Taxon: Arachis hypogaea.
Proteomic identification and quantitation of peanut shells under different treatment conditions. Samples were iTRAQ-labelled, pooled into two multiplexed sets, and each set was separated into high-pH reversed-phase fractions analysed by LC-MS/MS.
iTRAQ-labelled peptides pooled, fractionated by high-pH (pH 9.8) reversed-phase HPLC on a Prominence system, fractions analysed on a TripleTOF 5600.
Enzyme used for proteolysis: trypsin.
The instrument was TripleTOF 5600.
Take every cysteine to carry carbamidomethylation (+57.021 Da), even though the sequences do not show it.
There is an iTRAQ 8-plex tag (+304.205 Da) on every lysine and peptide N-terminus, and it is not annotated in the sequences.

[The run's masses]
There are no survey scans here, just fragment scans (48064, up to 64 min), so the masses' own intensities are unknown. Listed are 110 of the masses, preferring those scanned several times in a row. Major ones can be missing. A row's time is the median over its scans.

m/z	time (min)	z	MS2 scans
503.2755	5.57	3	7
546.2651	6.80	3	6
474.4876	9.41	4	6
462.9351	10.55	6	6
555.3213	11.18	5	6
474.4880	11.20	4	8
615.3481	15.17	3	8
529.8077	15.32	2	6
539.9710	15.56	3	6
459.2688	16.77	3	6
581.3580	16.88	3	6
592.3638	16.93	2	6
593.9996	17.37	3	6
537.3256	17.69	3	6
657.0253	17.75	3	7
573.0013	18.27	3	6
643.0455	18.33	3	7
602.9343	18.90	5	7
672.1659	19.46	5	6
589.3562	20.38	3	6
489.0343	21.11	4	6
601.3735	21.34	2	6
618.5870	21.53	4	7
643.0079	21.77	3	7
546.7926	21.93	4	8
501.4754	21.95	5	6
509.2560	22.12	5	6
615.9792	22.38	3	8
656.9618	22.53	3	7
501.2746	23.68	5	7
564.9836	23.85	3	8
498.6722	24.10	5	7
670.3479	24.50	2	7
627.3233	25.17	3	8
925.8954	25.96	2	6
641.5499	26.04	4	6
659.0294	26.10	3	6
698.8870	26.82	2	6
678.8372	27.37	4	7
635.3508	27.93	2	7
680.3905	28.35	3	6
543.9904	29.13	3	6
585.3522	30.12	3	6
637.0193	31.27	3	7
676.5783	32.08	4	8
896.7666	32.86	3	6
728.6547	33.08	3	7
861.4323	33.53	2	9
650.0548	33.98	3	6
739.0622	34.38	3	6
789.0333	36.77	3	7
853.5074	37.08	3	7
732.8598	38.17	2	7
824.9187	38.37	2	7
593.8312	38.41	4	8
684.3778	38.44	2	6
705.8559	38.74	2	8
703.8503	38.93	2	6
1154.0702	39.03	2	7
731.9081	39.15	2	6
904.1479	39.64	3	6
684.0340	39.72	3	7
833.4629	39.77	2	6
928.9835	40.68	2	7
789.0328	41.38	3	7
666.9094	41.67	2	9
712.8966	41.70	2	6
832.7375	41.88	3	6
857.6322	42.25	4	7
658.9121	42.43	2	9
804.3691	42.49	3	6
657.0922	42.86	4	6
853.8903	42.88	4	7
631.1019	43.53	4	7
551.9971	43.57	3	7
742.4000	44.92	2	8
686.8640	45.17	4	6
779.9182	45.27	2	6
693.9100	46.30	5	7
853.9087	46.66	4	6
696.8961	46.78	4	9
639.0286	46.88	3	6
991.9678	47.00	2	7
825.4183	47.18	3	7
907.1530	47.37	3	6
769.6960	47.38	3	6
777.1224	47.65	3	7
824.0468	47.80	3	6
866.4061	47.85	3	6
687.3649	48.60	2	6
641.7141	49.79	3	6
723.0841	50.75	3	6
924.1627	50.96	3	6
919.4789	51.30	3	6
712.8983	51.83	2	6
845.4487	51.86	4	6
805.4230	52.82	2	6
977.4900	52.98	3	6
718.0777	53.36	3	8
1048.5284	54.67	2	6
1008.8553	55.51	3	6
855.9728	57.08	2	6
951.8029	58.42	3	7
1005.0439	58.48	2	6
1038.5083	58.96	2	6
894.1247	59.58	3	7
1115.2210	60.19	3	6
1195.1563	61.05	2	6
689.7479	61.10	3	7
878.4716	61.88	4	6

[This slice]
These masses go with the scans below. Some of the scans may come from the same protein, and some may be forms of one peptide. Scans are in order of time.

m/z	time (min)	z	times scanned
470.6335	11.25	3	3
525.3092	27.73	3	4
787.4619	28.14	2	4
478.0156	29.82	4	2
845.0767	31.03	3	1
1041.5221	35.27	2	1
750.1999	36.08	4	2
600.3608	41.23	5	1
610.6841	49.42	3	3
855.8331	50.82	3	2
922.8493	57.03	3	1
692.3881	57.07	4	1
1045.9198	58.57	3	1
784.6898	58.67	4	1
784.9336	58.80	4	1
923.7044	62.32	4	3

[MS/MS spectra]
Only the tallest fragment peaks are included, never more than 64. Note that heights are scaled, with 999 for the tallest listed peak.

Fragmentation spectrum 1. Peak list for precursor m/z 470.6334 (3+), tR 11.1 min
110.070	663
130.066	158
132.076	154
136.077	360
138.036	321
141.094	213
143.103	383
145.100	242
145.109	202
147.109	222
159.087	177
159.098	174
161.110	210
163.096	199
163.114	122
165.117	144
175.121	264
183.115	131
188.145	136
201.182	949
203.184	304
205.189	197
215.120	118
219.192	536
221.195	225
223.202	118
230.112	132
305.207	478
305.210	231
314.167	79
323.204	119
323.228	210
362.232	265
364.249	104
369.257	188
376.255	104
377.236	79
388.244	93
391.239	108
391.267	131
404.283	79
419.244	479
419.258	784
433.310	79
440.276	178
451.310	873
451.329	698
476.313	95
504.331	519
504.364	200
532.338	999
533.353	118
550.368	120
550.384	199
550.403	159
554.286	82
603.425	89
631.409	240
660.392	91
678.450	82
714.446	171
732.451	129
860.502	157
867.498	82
Fragment assignments: intact tag (305.210) | b1+ (362.232) | a2+ (391.267) | b2+ (419.258) | y1+ (451.310) | b3+ (532.338) | y2-NH3+ (533.353) | y2+ (550.384) | b4+ (631.409) | y3+ (678.450) | b5-H2O+ (714.446) | b5+ (732.451) | b6+ (860.502)
Best candidate: GGIVTQVK - 99%

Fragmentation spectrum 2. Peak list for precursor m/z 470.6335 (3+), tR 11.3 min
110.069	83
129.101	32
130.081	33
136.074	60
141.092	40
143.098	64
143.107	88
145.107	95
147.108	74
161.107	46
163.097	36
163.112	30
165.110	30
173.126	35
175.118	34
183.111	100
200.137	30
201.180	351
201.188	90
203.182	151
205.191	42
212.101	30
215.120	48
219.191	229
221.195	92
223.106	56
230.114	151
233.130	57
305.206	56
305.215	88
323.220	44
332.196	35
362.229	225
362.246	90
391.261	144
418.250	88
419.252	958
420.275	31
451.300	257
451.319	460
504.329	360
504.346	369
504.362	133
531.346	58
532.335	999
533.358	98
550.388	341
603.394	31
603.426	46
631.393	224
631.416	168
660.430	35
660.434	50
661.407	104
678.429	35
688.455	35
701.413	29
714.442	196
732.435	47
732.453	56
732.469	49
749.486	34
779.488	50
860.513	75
The same precursor as scan 1 and at about the same time. Recurring here: that scan's b1+, b2+, b3+, b4+, b5+, b6+, y1+ and y2+.
Fragment assignments: internal-TQ-H2O (212.101) | internal-TQ (230.114) | b1+ (362.229) | a2+ (391.261) | b2+ (419.252) | y1+ (451.319) | a3+ (504.346) | b3+ (532.335) | y2-NH3+ (533.358) | y2+ (550.388) | b4+ (631.416) | y3-H2O+ (660.430) | y3-NH3+ (661.407) | b5-H2O+ (714.442) | b5+ (732.453) | y4+ (779.488) | b6+ (860.513)
Best candidate: GGIVTQVK - 99%

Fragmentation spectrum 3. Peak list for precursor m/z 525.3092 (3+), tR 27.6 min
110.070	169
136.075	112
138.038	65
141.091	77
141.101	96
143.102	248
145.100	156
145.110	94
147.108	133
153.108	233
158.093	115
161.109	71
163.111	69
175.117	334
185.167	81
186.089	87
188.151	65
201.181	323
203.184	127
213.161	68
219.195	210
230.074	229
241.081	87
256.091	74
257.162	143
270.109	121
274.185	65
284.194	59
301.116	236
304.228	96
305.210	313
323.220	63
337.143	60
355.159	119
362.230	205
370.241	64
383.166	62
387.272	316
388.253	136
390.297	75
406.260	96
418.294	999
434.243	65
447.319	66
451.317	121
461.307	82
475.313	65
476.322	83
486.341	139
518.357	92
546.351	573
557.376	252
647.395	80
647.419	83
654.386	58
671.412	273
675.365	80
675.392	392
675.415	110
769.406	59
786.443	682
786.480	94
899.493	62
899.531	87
Fragment assignments: y1-NH3+ (158.093) | y1+ (175.117) | internal-VL (213.161) | internal-N[Deamidated]N (230.074) | y2-NH3+ (257.162) | y2+ (274.185) | internal-AVL (284.194) | intact tag (305.210) | y3-NH3+ (370.241) | y3+ (387.272) | a1+ (390.297) | b1+ (418.294) | y4+ (486.341) | a2+ (518.357) | b2+ (546.351) | y5+ (557.376) | a3+ (647.395) | y6-NH3+ (654.386) | y6+ (671.412) | b3+ (675.392) | y7-NH3+ (769.406) | y7+ (786.443) | y8+ (899.531)
Best candidate: LQELN[Deamidated]NAVLVR - 98%

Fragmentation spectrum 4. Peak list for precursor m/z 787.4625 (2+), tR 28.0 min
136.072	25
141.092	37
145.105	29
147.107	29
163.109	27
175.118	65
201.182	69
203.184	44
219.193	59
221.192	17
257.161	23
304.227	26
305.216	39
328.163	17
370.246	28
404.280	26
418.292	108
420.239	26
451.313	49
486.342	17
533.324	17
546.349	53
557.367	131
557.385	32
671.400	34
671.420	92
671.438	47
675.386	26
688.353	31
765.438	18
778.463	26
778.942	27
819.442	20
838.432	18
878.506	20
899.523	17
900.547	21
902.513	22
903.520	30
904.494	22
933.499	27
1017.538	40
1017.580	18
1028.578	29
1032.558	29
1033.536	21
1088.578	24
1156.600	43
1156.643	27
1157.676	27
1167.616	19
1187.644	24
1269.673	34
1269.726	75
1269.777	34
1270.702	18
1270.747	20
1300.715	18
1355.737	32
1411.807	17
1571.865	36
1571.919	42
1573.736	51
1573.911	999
Same neutral mass as scan 3, in a different charge state and at about the same time. A modification may sit on another residue here, which would move the fragments between the two sites. Recurring here: that scan's b1+, b2+, b3+, y1+, y4+, y5+ and y8+.
Fragment assignments: y1+ (175.118) | y2-NH3+ (257.161) | y3-NH3+ (370.246) | b1+ (418.292) | y4+ (486.342) | b2+ (546.349) | y5+ (557.385) | b3+ (675.386) | precursor-H2O++ (778.463) | precursor-NH3++ (778.942) | y8+ (899.523) | b5+ (902.513) | b6+ (1017.538) | y9+ (1028.578) | b7+ (1088.578) | y10+ (1156.643) | b8+ (1187.644) | b9+ (1300.715) | precursor+ (1573.911)
Best candidate: LQELNN[Deamidated]AVLVR - 90% or LQELN[Deamidated]NAVLVR - 10%
These differ only in where the modification sits.

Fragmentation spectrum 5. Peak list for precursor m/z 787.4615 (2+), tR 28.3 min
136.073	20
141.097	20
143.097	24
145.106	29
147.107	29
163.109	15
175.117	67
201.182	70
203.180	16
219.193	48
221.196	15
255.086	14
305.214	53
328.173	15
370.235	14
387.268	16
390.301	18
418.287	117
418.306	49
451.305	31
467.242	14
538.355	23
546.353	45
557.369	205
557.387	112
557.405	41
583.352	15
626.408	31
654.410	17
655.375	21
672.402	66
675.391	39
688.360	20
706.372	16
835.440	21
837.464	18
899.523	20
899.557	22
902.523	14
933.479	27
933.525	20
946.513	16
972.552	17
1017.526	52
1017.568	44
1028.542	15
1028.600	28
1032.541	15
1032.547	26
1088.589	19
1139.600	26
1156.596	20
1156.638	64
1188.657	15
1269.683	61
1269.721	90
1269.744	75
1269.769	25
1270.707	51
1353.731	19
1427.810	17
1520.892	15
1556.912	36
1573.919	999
The same precursor as scan 4 and at about the same time. The peaks in common include scan 4's b2+, b3+, b5+, b7+, y1+, y8+ and y10+.
Fragment assignments: y1+ (175.117) | y3+ (387.268) | a1+ (390.301) | b2+ (546.353) | y5+ (557.369) | y6-NH3+ (655.375) | y6+ (672.402) | b3+ (675.391) | y8+ (899.523) | b5+ (902.523) | b6+ (1017.568) | b7+ (1088.589) | y10-NH3+ (1139.600) | y10+ (1156.638) | precursor+ (1573.919)
Best candidate: LQELNN[Deamidated]AVLVR - 99%

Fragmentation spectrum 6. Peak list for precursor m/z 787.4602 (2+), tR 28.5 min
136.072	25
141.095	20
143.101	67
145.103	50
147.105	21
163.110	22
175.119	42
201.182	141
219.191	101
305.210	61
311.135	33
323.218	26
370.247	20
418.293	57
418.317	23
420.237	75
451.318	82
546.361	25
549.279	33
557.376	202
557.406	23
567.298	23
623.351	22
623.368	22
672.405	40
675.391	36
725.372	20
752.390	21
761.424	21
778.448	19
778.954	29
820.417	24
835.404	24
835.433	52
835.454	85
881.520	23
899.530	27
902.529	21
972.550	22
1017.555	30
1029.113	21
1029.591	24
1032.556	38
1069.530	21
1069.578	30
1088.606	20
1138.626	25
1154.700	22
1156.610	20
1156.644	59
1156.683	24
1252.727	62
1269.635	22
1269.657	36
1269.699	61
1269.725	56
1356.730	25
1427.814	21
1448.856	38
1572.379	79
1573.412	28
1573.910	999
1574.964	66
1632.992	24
The same neutral mass as scan 3, in a different charge state. A modification may sit on another residue here, which would move the fragments between the two sites. Recurring here: scan 3's b1+, b2+, b3+, y1+, y5+ and y8+.
Fragment assignments: y1+ (175.119) | y3-NH3+ (370.247) | b1+ (418.293) | b2+ (546.361) | y5+ (557.376) | y6+ (672.405) | b3+ (675.391) | precursor-H2O++ (778.448) | precursor-NH3++ (778.954) | y8+ (899.530) | b5+ (902.529) | b6+ (1017.555) | b7+ (1088.606) | y10-H2O+ (1138.626) | y10+ (1156.644)
Best candidate: LQELNN[Deamidated]AVLVR - 99%

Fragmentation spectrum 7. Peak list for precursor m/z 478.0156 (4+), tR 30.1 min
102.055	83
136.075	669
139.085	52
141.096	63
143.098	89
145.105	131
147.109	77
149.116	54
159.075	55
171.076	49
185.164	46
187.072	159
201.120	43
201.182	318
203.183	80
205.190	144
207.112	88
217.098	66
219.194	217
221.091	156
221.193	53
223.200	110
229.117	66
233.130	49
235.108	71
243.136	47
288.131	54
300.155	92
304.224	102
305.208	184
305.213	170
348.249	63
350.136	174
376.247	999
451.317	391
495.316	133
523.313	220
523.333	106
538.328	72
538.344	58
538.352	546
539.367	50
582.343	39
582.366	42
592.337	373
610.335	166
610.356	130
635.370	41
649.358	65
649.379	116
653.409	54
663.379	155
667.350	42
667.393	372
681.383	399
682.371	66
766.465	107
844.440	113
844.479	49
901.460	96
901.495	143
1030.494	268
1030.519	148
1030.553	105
Fragment assignments: imm(E) (102.055) | imm(Y) (136.075) | internal-SA (159.075) | internal-GE (187.072) | internal-FS-CO (207.112) | internal-FS-H2O (217.098) | internal-YG (221.091) | internal-VE (229.117) | internal-FS (235.108) | internal-EI (243.136) | internal-GEI (300.155) | intact tag (305.213) | a1+ (348.249) | internal-YGE (350.136) | b1+ (376.247) | y1+ (451.317) | a2+ (495.316) | b2+ (523.313) | y2+ (538.352) | a3+ (582.366) | b3-H2O+ (592.337) | b3+ (610.356) | y3-H2O+ (649.379) | b4-H2O+ (663.379) | y3+ (667.393) | b4+ (681.383) | y4+ (766.465) | b5+ (844.440) | b6+ (901.460) | b7+ (1030.519)
Best candidate: AFSAYGEIVESK - 90%

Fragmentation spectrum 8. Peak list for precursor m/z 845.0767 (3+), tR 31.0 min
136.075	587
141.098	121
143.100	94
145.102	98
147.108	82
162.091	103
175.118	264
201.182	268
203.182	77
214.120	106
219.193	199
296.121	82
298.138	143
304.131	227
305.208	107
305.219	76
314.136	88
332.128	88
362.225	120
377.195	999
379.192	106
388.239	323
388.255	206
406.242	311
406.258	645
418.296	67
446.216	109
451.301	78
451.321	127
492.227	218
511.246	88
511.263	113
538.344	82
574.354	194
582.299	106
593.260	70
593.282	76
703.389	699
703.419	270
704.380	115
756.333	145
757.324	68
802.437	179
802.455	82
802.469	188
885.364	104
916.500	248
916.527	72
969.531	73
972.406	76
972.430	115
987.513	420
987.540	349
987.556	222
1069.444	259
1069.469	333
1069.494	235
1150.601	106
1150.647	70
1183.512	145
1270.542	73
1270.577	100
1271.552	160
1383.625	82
Fragment assignments: imm(Y) (136.075) | y1+ (175.118) | internal-PSE-H2O (296.121) | internal-PAE (298.138) | internal-PSE (314.136) | y3+ (377.195) | b1+ (406.258) | y4+ (492.227) | internal-PAEVN (511.246) | b3+ (574.354) | y5+ (593.260) | b4+ (703.389) | y6+ (756.333) | b5+ (802.455) | y7+ (885.364) | b6+ (916.500) | b7-H2O+ (969.531) | y8+ (972.406) | b7+ (987.540) | y9+ (1069.469) | b8+ (1150.601) | y10+ (1183.512) | y11+ (1270.542) | y12+ (1383.625)
Best candidate: TPAEVNAYLSNPSEYTN[Deamidated]AMR - 99%

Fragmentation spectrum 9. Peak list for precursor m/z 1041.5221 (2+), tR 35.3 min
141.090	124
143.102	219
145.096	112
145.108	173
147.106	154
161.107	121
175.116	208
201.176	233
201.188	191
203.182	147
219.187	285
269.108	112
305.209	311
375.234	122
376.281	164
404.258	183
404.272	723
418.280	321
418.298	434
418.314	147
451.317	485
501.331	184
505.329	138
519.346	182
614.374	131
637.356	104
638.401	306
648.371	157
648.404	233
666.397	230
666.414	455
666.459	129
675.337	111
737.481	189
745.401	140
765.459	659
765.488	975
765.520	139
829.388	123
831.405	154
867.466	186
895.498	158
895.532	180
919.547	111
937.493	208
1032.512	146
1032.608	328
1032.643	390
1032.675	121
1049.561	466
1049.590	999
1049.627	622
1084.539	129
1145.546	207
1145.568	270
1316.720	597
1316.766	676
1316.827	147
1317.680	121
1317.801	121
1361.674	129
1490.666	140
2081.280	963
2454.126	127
Fragment assignments: y1+ (175.116) | y3+ (375.234) | a1+ (376.281) | b2+ (505.329) | y5+ (637.356) | y7+ (867.466) | b6+ (937.493) | precursor-H2O++ (1032.512) | b7+ (1084.539) | y9+ (1145.568) | y12+ (1490.666)
Best candidate: VTSETDFMTEYVVTR - 90%

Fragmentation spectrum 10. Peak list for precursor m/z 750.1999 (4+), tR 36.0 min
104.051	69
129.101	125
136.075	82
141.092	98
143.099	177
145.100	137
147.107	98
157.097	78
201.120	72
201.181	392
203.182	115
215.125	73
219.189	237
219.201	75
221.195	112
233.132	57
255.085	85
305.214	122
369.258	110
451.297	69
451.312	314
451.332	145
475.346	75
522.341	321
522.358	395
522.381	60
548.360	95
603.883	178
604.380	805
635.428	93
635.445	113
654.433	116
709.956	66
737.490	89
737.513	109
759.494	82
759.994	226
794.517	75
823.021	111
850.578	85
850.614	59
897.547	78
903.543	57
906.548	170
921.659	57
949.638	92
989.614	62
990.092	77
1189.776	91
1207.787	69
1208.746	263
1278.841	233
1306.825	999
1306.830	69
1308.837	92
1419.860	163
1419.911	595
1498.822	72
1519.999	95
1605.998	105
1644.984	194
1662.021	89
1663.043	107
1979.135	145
Fragment assignments: imm(M) (104.051) | intact tag (305.214) | b1++ (369.258) | y1+ (451.312) | y2+ (522.358) | b6++ (604.380) | y3+ (635.445) | b1+ (737.513) | b9++ (759.994) | b10-H2O++ (794.517) | b11-H2O++ (823.021) | b12++ (897.547) | y6+ (906.548) | a3+ (921.659) | b14++ (990.092) | a7+ (1278.841) | b7+ (1306.830) | b8+ (1419.911) | b10+ (1605.998) | b11+ (1663.043) | b14+ (1979.135)
Best candidate: KLVGSNVLVSGMQGLGVDIAK - 99%

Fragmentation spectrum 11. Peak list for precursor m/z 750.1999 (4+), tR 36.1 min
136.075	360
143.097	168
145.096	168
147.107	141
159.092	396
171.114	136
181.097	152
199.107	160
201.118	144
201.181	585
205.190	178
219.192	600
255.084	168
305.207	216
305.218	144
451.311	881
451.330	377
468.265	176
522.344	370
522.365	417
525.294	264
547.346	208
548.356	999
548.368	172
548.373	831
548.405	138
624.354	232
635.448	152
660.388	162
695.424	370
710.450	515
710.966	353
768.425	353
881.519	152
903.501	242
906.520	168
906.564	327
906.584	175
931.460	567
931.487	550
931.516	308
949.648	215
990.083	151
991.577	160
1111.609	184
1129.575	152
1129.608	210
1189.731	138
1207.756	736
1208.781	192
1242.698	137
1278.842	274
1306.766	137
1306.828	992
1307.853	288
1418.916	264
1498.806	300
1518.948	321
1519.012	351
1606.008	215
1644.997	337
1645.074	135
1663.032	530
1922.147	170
The same precursor as scan 10 and at about the same time. The peaks in common include scan 10's b7+, b10+, b11+, b14++, y1+, y2+, y3+ and y6+.
Fragment assignments: y1+ (451.311) | y2+ (522.365) | y3+ (635.448) | b8++ (710.450) | y6+ (906.564) | b3+ (949.648) | b14++ (990.083) | b6-H2O+ (1189.731) | b6+ (1207.756) | a7+ (1278.842) | b7+ (1306.828) | b9+ (1519.012) | b10+ (1606.008) | b11-H2O+ (1644.997) | b11+ (1663.032) | b13+ (1922.147)
Best candidate: KLVGSNVLVSGMQGLGVDIAK - 99%

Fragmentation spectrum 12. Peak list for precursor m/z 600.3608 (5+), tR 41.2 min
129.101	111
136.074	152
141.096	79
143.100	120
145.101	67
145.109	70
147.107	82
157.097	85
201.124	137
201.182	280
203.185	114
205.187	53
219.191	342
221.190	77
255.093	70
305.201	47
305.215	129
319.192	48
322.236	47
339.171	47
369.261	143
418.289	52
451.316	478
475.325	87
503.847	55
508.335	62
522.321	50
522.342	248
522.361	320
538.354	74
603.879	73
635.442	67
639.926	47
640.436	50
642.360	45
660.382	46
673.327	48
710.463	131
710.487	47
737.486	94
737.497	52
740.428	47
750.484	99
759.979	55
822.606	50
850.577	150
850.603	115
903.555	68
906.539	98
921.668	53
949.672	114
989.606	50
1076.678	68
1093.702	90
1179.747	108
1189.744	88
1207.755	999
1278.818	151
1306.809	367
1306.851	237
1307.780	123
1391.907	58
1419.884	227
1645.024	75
Same neutral mass as scan 10, in a different charge state, but 5 min later. Shared peaks include that scan's b1++, b7+, y1+, y2+, y3+ and y6+.
Fragment assignments: internal-VG-CO (129.101) | internal-VG (157.097) | intact tag (305.215) | b1++ (369.261) | y1+ (451.316) | b4++ (503.847) | y2+ (522.361) | b5-H2O++ (538.354) | y3+ (635.442) | b8++ (710.463) | a2+ (822.606) | b2+ (850.603) | y6+ (906.539) | a3+ (921.668) | b3+ (949.672) | y8+ (1076.678) | b5+ (1093.702) | b6-H2O+ (1189.744) | b6+ (1207.755) | b7+ (1306.851) | b11-H2O+ (1645.024)
Best candidate: KLVGSNVLVSGMQGLGVDIAK - 99%

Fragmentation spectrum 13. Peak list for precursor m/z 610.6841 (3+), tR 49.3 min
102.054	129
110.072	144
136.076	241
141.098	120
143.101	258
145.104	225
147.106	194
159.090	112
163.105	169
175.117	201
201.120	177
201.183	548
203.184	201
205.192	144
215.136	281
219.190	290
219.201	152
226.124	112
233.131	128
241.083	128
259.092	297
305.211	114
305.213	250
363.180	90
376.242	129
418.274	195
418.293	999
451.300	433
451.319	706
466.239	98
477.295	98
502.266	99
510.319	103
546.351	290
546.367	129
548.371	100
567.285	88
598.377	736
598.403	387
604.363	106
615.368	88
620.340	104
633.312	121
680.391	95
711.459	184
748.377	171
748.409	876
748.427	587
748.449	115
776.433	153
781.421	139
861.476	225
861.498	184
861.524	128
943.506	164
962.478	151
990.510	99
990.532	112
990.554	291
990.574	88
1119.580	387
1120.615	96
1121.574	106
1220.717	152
Fragment assignments: imm(E) (102.054) | intact tag (305.211) | b1+ (418.293) | y1+ (451.319) | b2+ (546.351) | y2+ (598.377) | b3-H2O+ (615.368) | y3+ (711.459) | b4+ (748.409) | b5+ (861.498) | b6+ (990.532) | b7+ (1119.580)
Best candidate: IQSDLEELFK - 99%

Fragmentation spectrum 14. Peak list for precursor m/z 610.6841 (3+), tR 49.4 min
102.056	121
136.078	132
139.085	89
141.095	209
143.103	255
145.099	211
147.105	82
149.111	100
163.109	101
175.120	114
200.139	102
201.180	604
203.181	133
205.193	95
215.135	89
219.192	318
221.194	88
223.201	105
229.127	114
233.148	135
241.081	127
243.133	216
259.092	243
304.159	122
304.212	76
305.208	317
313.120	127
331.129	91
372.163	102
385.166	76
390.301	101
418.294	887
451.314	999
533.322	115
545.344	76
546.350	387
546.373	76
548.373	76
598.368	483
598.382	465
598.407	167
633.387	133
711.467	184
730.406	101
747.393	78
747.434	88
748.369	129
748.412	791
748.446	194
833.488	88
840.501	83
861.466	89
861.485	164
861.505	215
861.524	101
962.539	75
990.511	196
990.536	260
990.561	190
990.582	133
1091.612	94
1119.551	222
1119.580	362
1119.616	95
Same precursor as scan 13 and at about the same time. Shared peaks include that scan's b2+, b4+, b5+, b6+, b7+, y1+, y2+ and y3+.
Fragment assignments: imm(E) (102.056) | intact tag (305.208) | a1+ (390.301) | b1+ (418.294) | y1+ (451.314) | b2+ (546.350) | y2+ (598.382) | b3+ (633.387) | y3+ (711.467) | b4-H2O+ (730.406) | b4+ (748.412) | y4+ (840.501) | b5+ (861.505) | a6+ (962.539) | b6+ (990.536) | b7+ (1119.580)
Best candidate: IQSDLEELFK - 99%

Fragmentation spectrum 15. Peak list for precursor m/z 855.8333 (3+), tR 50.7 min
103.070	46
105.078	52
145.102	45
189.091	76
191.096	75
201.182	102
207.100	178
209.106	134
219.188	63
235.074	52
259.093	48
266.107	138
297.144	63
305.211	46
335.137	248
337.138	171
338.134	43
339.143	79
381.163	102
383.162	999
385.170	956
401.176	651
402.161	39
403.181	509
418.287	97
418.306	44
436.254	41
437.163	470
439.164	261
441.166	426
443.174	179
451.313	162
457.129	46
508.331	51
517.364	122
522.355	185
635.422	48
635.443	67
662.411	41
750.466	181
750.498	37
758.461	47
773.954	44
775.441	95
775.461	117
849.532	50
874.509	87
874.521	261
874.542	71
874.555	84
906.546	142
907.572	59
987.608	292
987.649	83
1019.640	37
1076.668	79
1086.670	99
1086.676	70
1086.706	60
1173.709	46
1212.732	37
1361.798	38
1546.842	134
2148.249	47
Against scan 12, this peptide measures about 432.29 Da lighter. Shared peaks include scan 12's y1+, y2+, y3+, y6+ and y8+. Moved by the same mass: scan 12's b6+ to 775.461 (b5+ here).
Fragment assignments: intact tag (305.211) | y1+ (451.313) | b2+ (517.364) | y2+ (522.355) | y3+ (635.443) | y4+ (750.466) | b5+ (775.461) | y5+ (849.532) | b6+ (874.521) | y6+ (906.546) | b7+ (987.608) | y7+ (1019.640) | y8+ (1076.668) | b8+ (1086.676) | b9+ (1173.709) | b10-H2O+ (1212.732) | b11+ (1361.798) | b13+ (1546.842)
Best candidate: LVGSNVLVSGMQGLGVDIAK - 99%

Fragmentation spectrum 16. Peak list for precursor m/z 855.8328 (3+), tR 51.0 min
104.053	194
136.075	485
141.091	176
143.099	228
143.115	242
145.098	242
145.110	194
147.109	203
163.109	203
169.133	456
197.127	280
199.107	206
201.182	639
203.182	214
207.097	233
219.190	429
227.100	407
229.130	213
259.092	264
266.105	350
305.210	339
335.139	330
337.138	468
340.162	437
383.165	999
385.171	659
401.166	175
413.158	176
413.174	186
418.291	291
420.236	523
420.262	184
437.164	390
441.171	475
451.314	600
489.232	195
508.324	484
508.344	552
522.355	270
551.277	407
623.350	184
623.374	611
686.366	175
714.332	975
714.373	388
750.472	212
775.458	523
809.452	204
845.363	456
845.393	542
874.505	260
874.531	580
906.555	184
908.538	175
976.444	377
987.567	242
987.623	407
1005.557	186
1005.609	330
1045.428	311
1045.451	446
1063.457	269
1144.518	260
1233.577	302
The same precursor as scan 15 and at about the same time. Recurring here: that scan's b5+, b6+, b7+, y1+, y2+, y4+ and y6+.
Fragment assignments: imm(M) (104.053) | intact tag (305.210) | b1+ (418.291) | y1+ (451.314) | y2+ (522.355) | y4+ (750.472) | b5+ (775.458) | b6+ (874.531) | y6+ (906.555) | y17-H2O++ (987.567) | b7+ (987.623)
Best candidate: LVGSNVLVSGMQGLGVDIAK - 90%

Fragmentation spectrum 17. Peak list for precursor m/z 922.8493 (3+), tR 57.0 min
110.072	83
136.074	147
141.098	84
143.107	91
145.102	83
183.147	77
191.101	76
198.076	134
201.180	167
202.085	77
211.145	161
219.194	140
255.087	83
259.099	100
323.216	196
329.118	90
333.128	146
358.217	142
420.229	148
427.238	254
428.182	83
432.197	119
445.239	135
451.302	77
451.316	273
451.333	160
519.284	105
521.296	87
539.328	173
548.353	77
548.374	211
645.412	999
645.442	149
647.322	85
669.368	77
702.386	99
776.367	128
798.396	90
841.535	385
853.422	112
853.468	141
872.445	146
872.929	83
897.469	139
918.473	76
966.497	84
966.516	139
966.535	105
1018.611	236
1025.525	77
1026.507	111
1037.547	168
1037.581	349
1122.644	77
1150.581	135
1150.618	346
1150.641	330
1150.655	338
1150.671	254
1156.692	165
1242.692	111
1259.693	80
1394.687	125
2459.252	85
Fragment assignments: y3++ (323.216) | y1+ (451.316) | b2+ (521.296) | y2+ (548.374) | y3+ (645.412) | internal-PLFSMA (647.322) | y5+ (841.535) | b5+ (853.422) | b6+ (966.516) | b7+ (1037.547) | a8+ (1122.644) | b8+ (1150.641) | y9-NH3+ (1242.692) | y9+ (1259.693)
Best candidate: N[Deamidated]TFANLALPLFSMAEPVPPK - 65% or NTFAN[Deamidated]LALPLFSMAEPVPPK - 30%
These differ only in where the modification sits.

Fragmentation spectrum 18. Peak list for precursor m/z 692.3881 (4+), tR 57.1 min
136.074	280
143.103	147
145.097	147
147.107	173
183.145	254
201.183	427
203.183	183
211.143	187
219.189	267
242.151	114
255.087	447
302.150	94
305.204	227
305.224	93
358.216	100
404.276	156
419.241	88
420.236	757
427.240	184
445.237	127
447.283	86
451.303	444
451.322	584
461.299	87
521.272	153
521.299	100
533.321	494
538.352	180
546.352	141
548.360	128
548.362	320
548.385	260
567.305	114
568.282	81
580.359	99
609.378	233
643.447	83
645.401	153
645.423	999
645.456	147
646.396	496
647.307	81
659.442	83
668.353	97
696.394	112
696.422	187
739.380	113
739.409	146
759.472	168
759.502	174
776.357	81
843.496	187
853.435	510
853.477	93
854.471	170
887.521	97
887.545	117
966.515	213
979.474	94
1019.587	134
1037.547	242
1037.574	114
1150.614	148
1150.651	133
Fragment assignments: b1+ (420.236) | y1+ (451.322) | y2+ (548.362) | y3+ (645.423) | b3+ (668.353) | b4+ (739.380) | b5+ (853.435) | b6+ (966.515) | b7+ (1037.547) | b8+ (1150.651)
Best candidate: N[Deamidated]TFANLALPLFSMAEPVPPK - 98%

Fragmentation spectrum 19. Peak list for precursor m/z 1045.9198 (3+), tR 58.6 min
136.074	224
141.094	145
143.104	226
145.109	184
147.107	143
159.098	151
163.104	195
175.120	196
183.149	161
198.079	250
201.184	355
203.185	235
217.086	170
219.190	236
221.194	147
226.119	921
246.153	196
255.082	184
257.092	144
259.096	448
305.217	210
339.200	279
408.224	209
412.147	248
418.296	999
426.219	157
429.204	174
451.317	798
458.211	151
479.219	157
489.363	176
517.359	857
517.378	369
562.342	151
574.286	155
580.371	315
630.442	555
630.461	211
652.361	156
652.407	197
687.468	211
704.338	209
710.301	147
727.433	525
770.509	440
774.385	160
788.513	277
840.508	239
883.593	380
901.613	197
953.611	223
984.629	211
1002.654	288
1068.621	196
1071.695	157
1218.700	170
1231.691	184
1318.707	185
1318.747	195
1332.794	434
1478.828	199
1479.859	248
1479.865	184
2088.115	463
Fragment assignments: imm(Y) (136.074) | internal-PQ (226.119) | internal-PQI (339.200) | b1+ (418.296) | y1+ (451.317) | a2+ (489.363) | b2+ (517.359) | y2-H2O+ (562.342) | y2+ (580.371) | b3+ (630.442) | b4+ (687.468) | y3+ (727.433) | b5-H2O+ (770.509) | b5+ (788.513) | y4+ (840.508) | b6-H2O+ (883.593) | b6+ (901.613) | y5+ (953.611) | b7-H2O+ (984.629) | b7+ (1002.654) | y6+ (1068.621) | b9+ (1218.700) | y7+ (1231.691) | y8+ (1318.707) | b11+ (1479.859)
Best candidate: LVIGTLTSENFPQISYDLIFEK - 99%

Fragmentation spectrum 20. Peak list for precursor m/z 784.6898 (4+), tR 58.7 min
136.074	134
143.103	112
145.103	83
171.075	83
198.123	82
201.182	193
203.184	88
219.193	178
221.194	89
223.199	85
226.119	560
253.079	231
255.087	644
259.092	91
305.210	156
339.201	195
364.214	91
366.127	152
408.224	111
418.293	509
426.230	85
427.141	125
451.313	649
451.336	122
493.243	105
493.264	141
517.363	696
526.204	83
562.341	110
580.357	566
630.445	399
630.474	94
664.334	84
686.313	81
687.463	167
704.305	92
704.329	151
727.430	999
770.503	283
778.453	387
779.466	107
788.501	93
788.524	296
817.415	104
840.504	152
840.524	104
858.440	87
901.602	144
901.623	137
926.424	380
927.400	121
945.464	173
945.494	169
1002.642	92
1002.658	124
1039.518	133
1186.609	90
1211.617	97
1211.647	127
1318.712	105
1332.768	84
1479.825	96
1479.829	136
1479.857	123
The same neutral mass as scan 19, at another charge and at about the same time. Shared peaks include that scan's b6+, b7+, b11+, y1+, y2+, y3+, y4+ and y8+.
Fragment assignments: imm(Y) (136.074) | internal-PQ-CO (198.123) | internal-PQ (226.119) | intact tag (305.210) | internal-PQI (339.201) | y3++ (364.214) | internal-SYD (366.127) | b1+ (418.293) | internal-PQIS (426.230) | y1+ (451.313) | b2+ (517.363) | y2-H2O+ (562.341) | y2+ (580.357) | b3+ (630.445) | b4+ (687.463) | y3+ (727.430) | b5-H2O+ (770.503) | b5+ (788.524) | y4+ (840.504) | b6+ (901.602) | b7+ (1002.658) | y8+ (1318.712) | b10+ (1332.768) | b11+ (1479.829)
Best candidate: LVIGTLTSENFPQISYDLIFEK - 99%

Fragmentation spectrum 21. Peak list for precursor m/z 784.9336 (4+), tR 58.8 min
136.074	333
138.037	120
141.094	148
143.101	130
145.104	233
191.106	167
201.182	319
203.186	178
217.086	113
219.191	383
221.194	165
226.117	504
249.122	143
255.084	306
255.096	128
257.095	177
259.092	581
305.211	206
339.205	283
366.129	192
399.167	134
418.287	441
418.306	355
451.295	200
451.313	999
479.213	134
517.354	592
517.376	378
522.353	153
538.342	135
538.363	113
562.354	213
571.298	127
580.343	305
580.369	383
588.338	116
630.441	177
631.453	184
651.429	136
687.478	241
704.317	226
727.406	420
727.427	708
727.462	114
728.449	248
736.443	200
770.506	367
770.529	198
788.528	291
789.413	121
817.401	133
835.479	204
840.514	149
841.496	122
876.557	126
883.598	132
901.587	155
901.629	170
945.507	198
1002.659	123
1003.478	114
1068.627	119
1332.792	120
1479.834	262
Fragment assignments: imm(Y) (136.074) | intact tag (305.211) | internal-PQI (339.205) | internal-SYD (366.129) | y1+ (451.313) | internal-ISYD (479.213) | y2-H2O+ (562.354) | y2+ (580.369) | b3+ (630.441) | b4+ (687.478) | y3+ (727.427) | b5-H2O+ (770.506) | b5+ (788.528) | y4+ (840.514) | b6-H2O+ (883.598) | b6+ (901.587) | b7+ (1002.659) | y6+ (1068.627) | b10+ (1332.792) | b11+ (1479.834)
Best candidate: LVIGTLTSENFPQISYDLIFEK via the M+1 peak - 50% or LVIGTLTSENFPQ[Deamidated]ISYDLIFEK - 40% or LVIGTLTSEN[Deamidated]FPQISYDLIFEK - 10%
Either deamidation, or the instrument picked a heavier isotope.

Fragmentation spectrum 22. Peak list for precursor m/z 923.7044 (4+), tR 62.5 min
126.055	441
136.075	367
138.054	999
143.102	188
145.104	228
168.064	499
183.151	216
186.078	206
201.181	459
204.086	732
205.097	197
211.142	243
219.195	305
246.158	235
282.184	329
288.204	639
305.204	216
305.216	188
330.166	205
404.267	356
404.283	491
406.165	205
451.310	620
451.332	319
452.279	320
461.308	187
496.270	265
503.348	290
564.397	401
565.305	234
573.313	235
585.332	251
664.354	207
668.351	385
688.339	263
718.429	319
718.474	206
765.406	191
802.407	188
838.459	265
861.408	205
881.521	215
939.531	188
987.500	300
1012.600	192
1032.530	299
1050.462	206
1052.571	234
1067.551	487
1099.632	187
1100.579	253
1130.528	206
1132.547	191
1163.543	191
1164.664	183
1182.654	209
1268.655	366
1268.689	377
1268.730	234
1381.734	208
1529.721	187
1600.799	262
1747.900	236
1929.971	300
Fragment assignments: y2+ (246.158) | intact tag (305.216) | b1+ (404.283) | b2+ (461.308) | y5+ (573.313) | y6+ (688.339) | b12+ (1600.799)
Best candidate: VGPETENVFHDAFWENMSVVINALDNVNAR - 60%

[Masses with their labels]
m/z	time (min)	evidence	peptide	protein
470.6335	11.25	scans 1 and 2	GGIVTQVK	E1 ubiquitin-activating enzyme (A0A445C6Y4)
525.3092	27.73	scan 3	LQELN[Deamidated]NAVLVR	E1 ubiquitin-activating enzyme (A0A445C6Y4)
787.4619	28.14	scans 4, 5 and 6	LQELNN[Deamidated]AVLVR	E1 ubiquitin-activating enzyme (A0A445C6Y4)
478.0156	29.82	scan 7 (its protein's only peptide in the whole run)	AFSAYGEIVESK	RRM domain-containing protein (A0A445A903) (rests on one peptide)
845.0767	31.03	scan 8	TPAEVNAYLSNPSEYTN[Deamidated]AMR	E1 ubiquitin-activating enzyme (A0A445C6Y4)
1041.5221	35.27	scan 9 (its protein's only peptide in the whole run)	VTSETDFMTEYVVTR	Mitogen-activated protein kinase (A0A445DQP0) (rests on one peptide)
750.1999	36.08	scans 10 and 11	KLVGSNVLVSGMQGLGVDIAK	E1 ubiquitin-activating enzyme (A0A445C6Y4)
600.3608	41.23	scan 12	KLVGSNVLVSGMQGLGVDIAK	E1 ubiquitin-activating enzyme (A0A445C6Y4)
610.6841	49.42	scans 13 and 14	IQSDLEELFK	Uncharacterized protein (A0A445BRQ3)
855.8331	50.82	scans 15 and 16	LVGSNVLVSGMQGLGVDIAK	E1 ubiquitin-activating enzyme (A0A445C6Y4)
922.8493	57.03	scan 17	N[Deamidated]TFANLALPLFSMAEPVPPK (site uncertain)	E1 ubiquitin-activating enzyme (A0A445C6Y4)
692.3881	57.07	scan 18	N[Deamidated]TFANLALPLFSMAEPVPPK	E1 ubiquitin-activating enzyme (A0A445C6Y4)
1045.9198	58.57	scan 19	LVIGTLTSENFPQISYDLIFEK	C2H2-type domain-containing protein (A0A445CQ48)
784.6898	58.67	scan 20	LVIGTLTSENFPQISYDLIFEK	C2H2-type domain-containing protein (A0A445CQ48)
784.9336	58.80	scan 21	LVIGTLTSENFPQISYDLIFEK via the M+1 peak (uncertain)	C2H2-type domain-containing protein (A0A445CQ48)
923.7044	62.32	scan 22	VGPETENVFHDAFWENMSVVINALDNVNAR (uncertain)	E1 ubiquitin-activating enzyme (A0A445C6Y4), if the peptide is right

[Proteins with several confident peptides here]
- Scans 1, 2, 3, 4, 5, 6, 8, 10, 11, 12, 15, 16, 17 and 18: 6 peptides of E1 ubiquitin-activating enzyme (Ahy_A07g032472, A0A445C6Y4). These scans cover residues 198-218, 264-274, 421-428, 789-808 and 1061-1080 of its 1186 residues. Scan 22 may belong here too.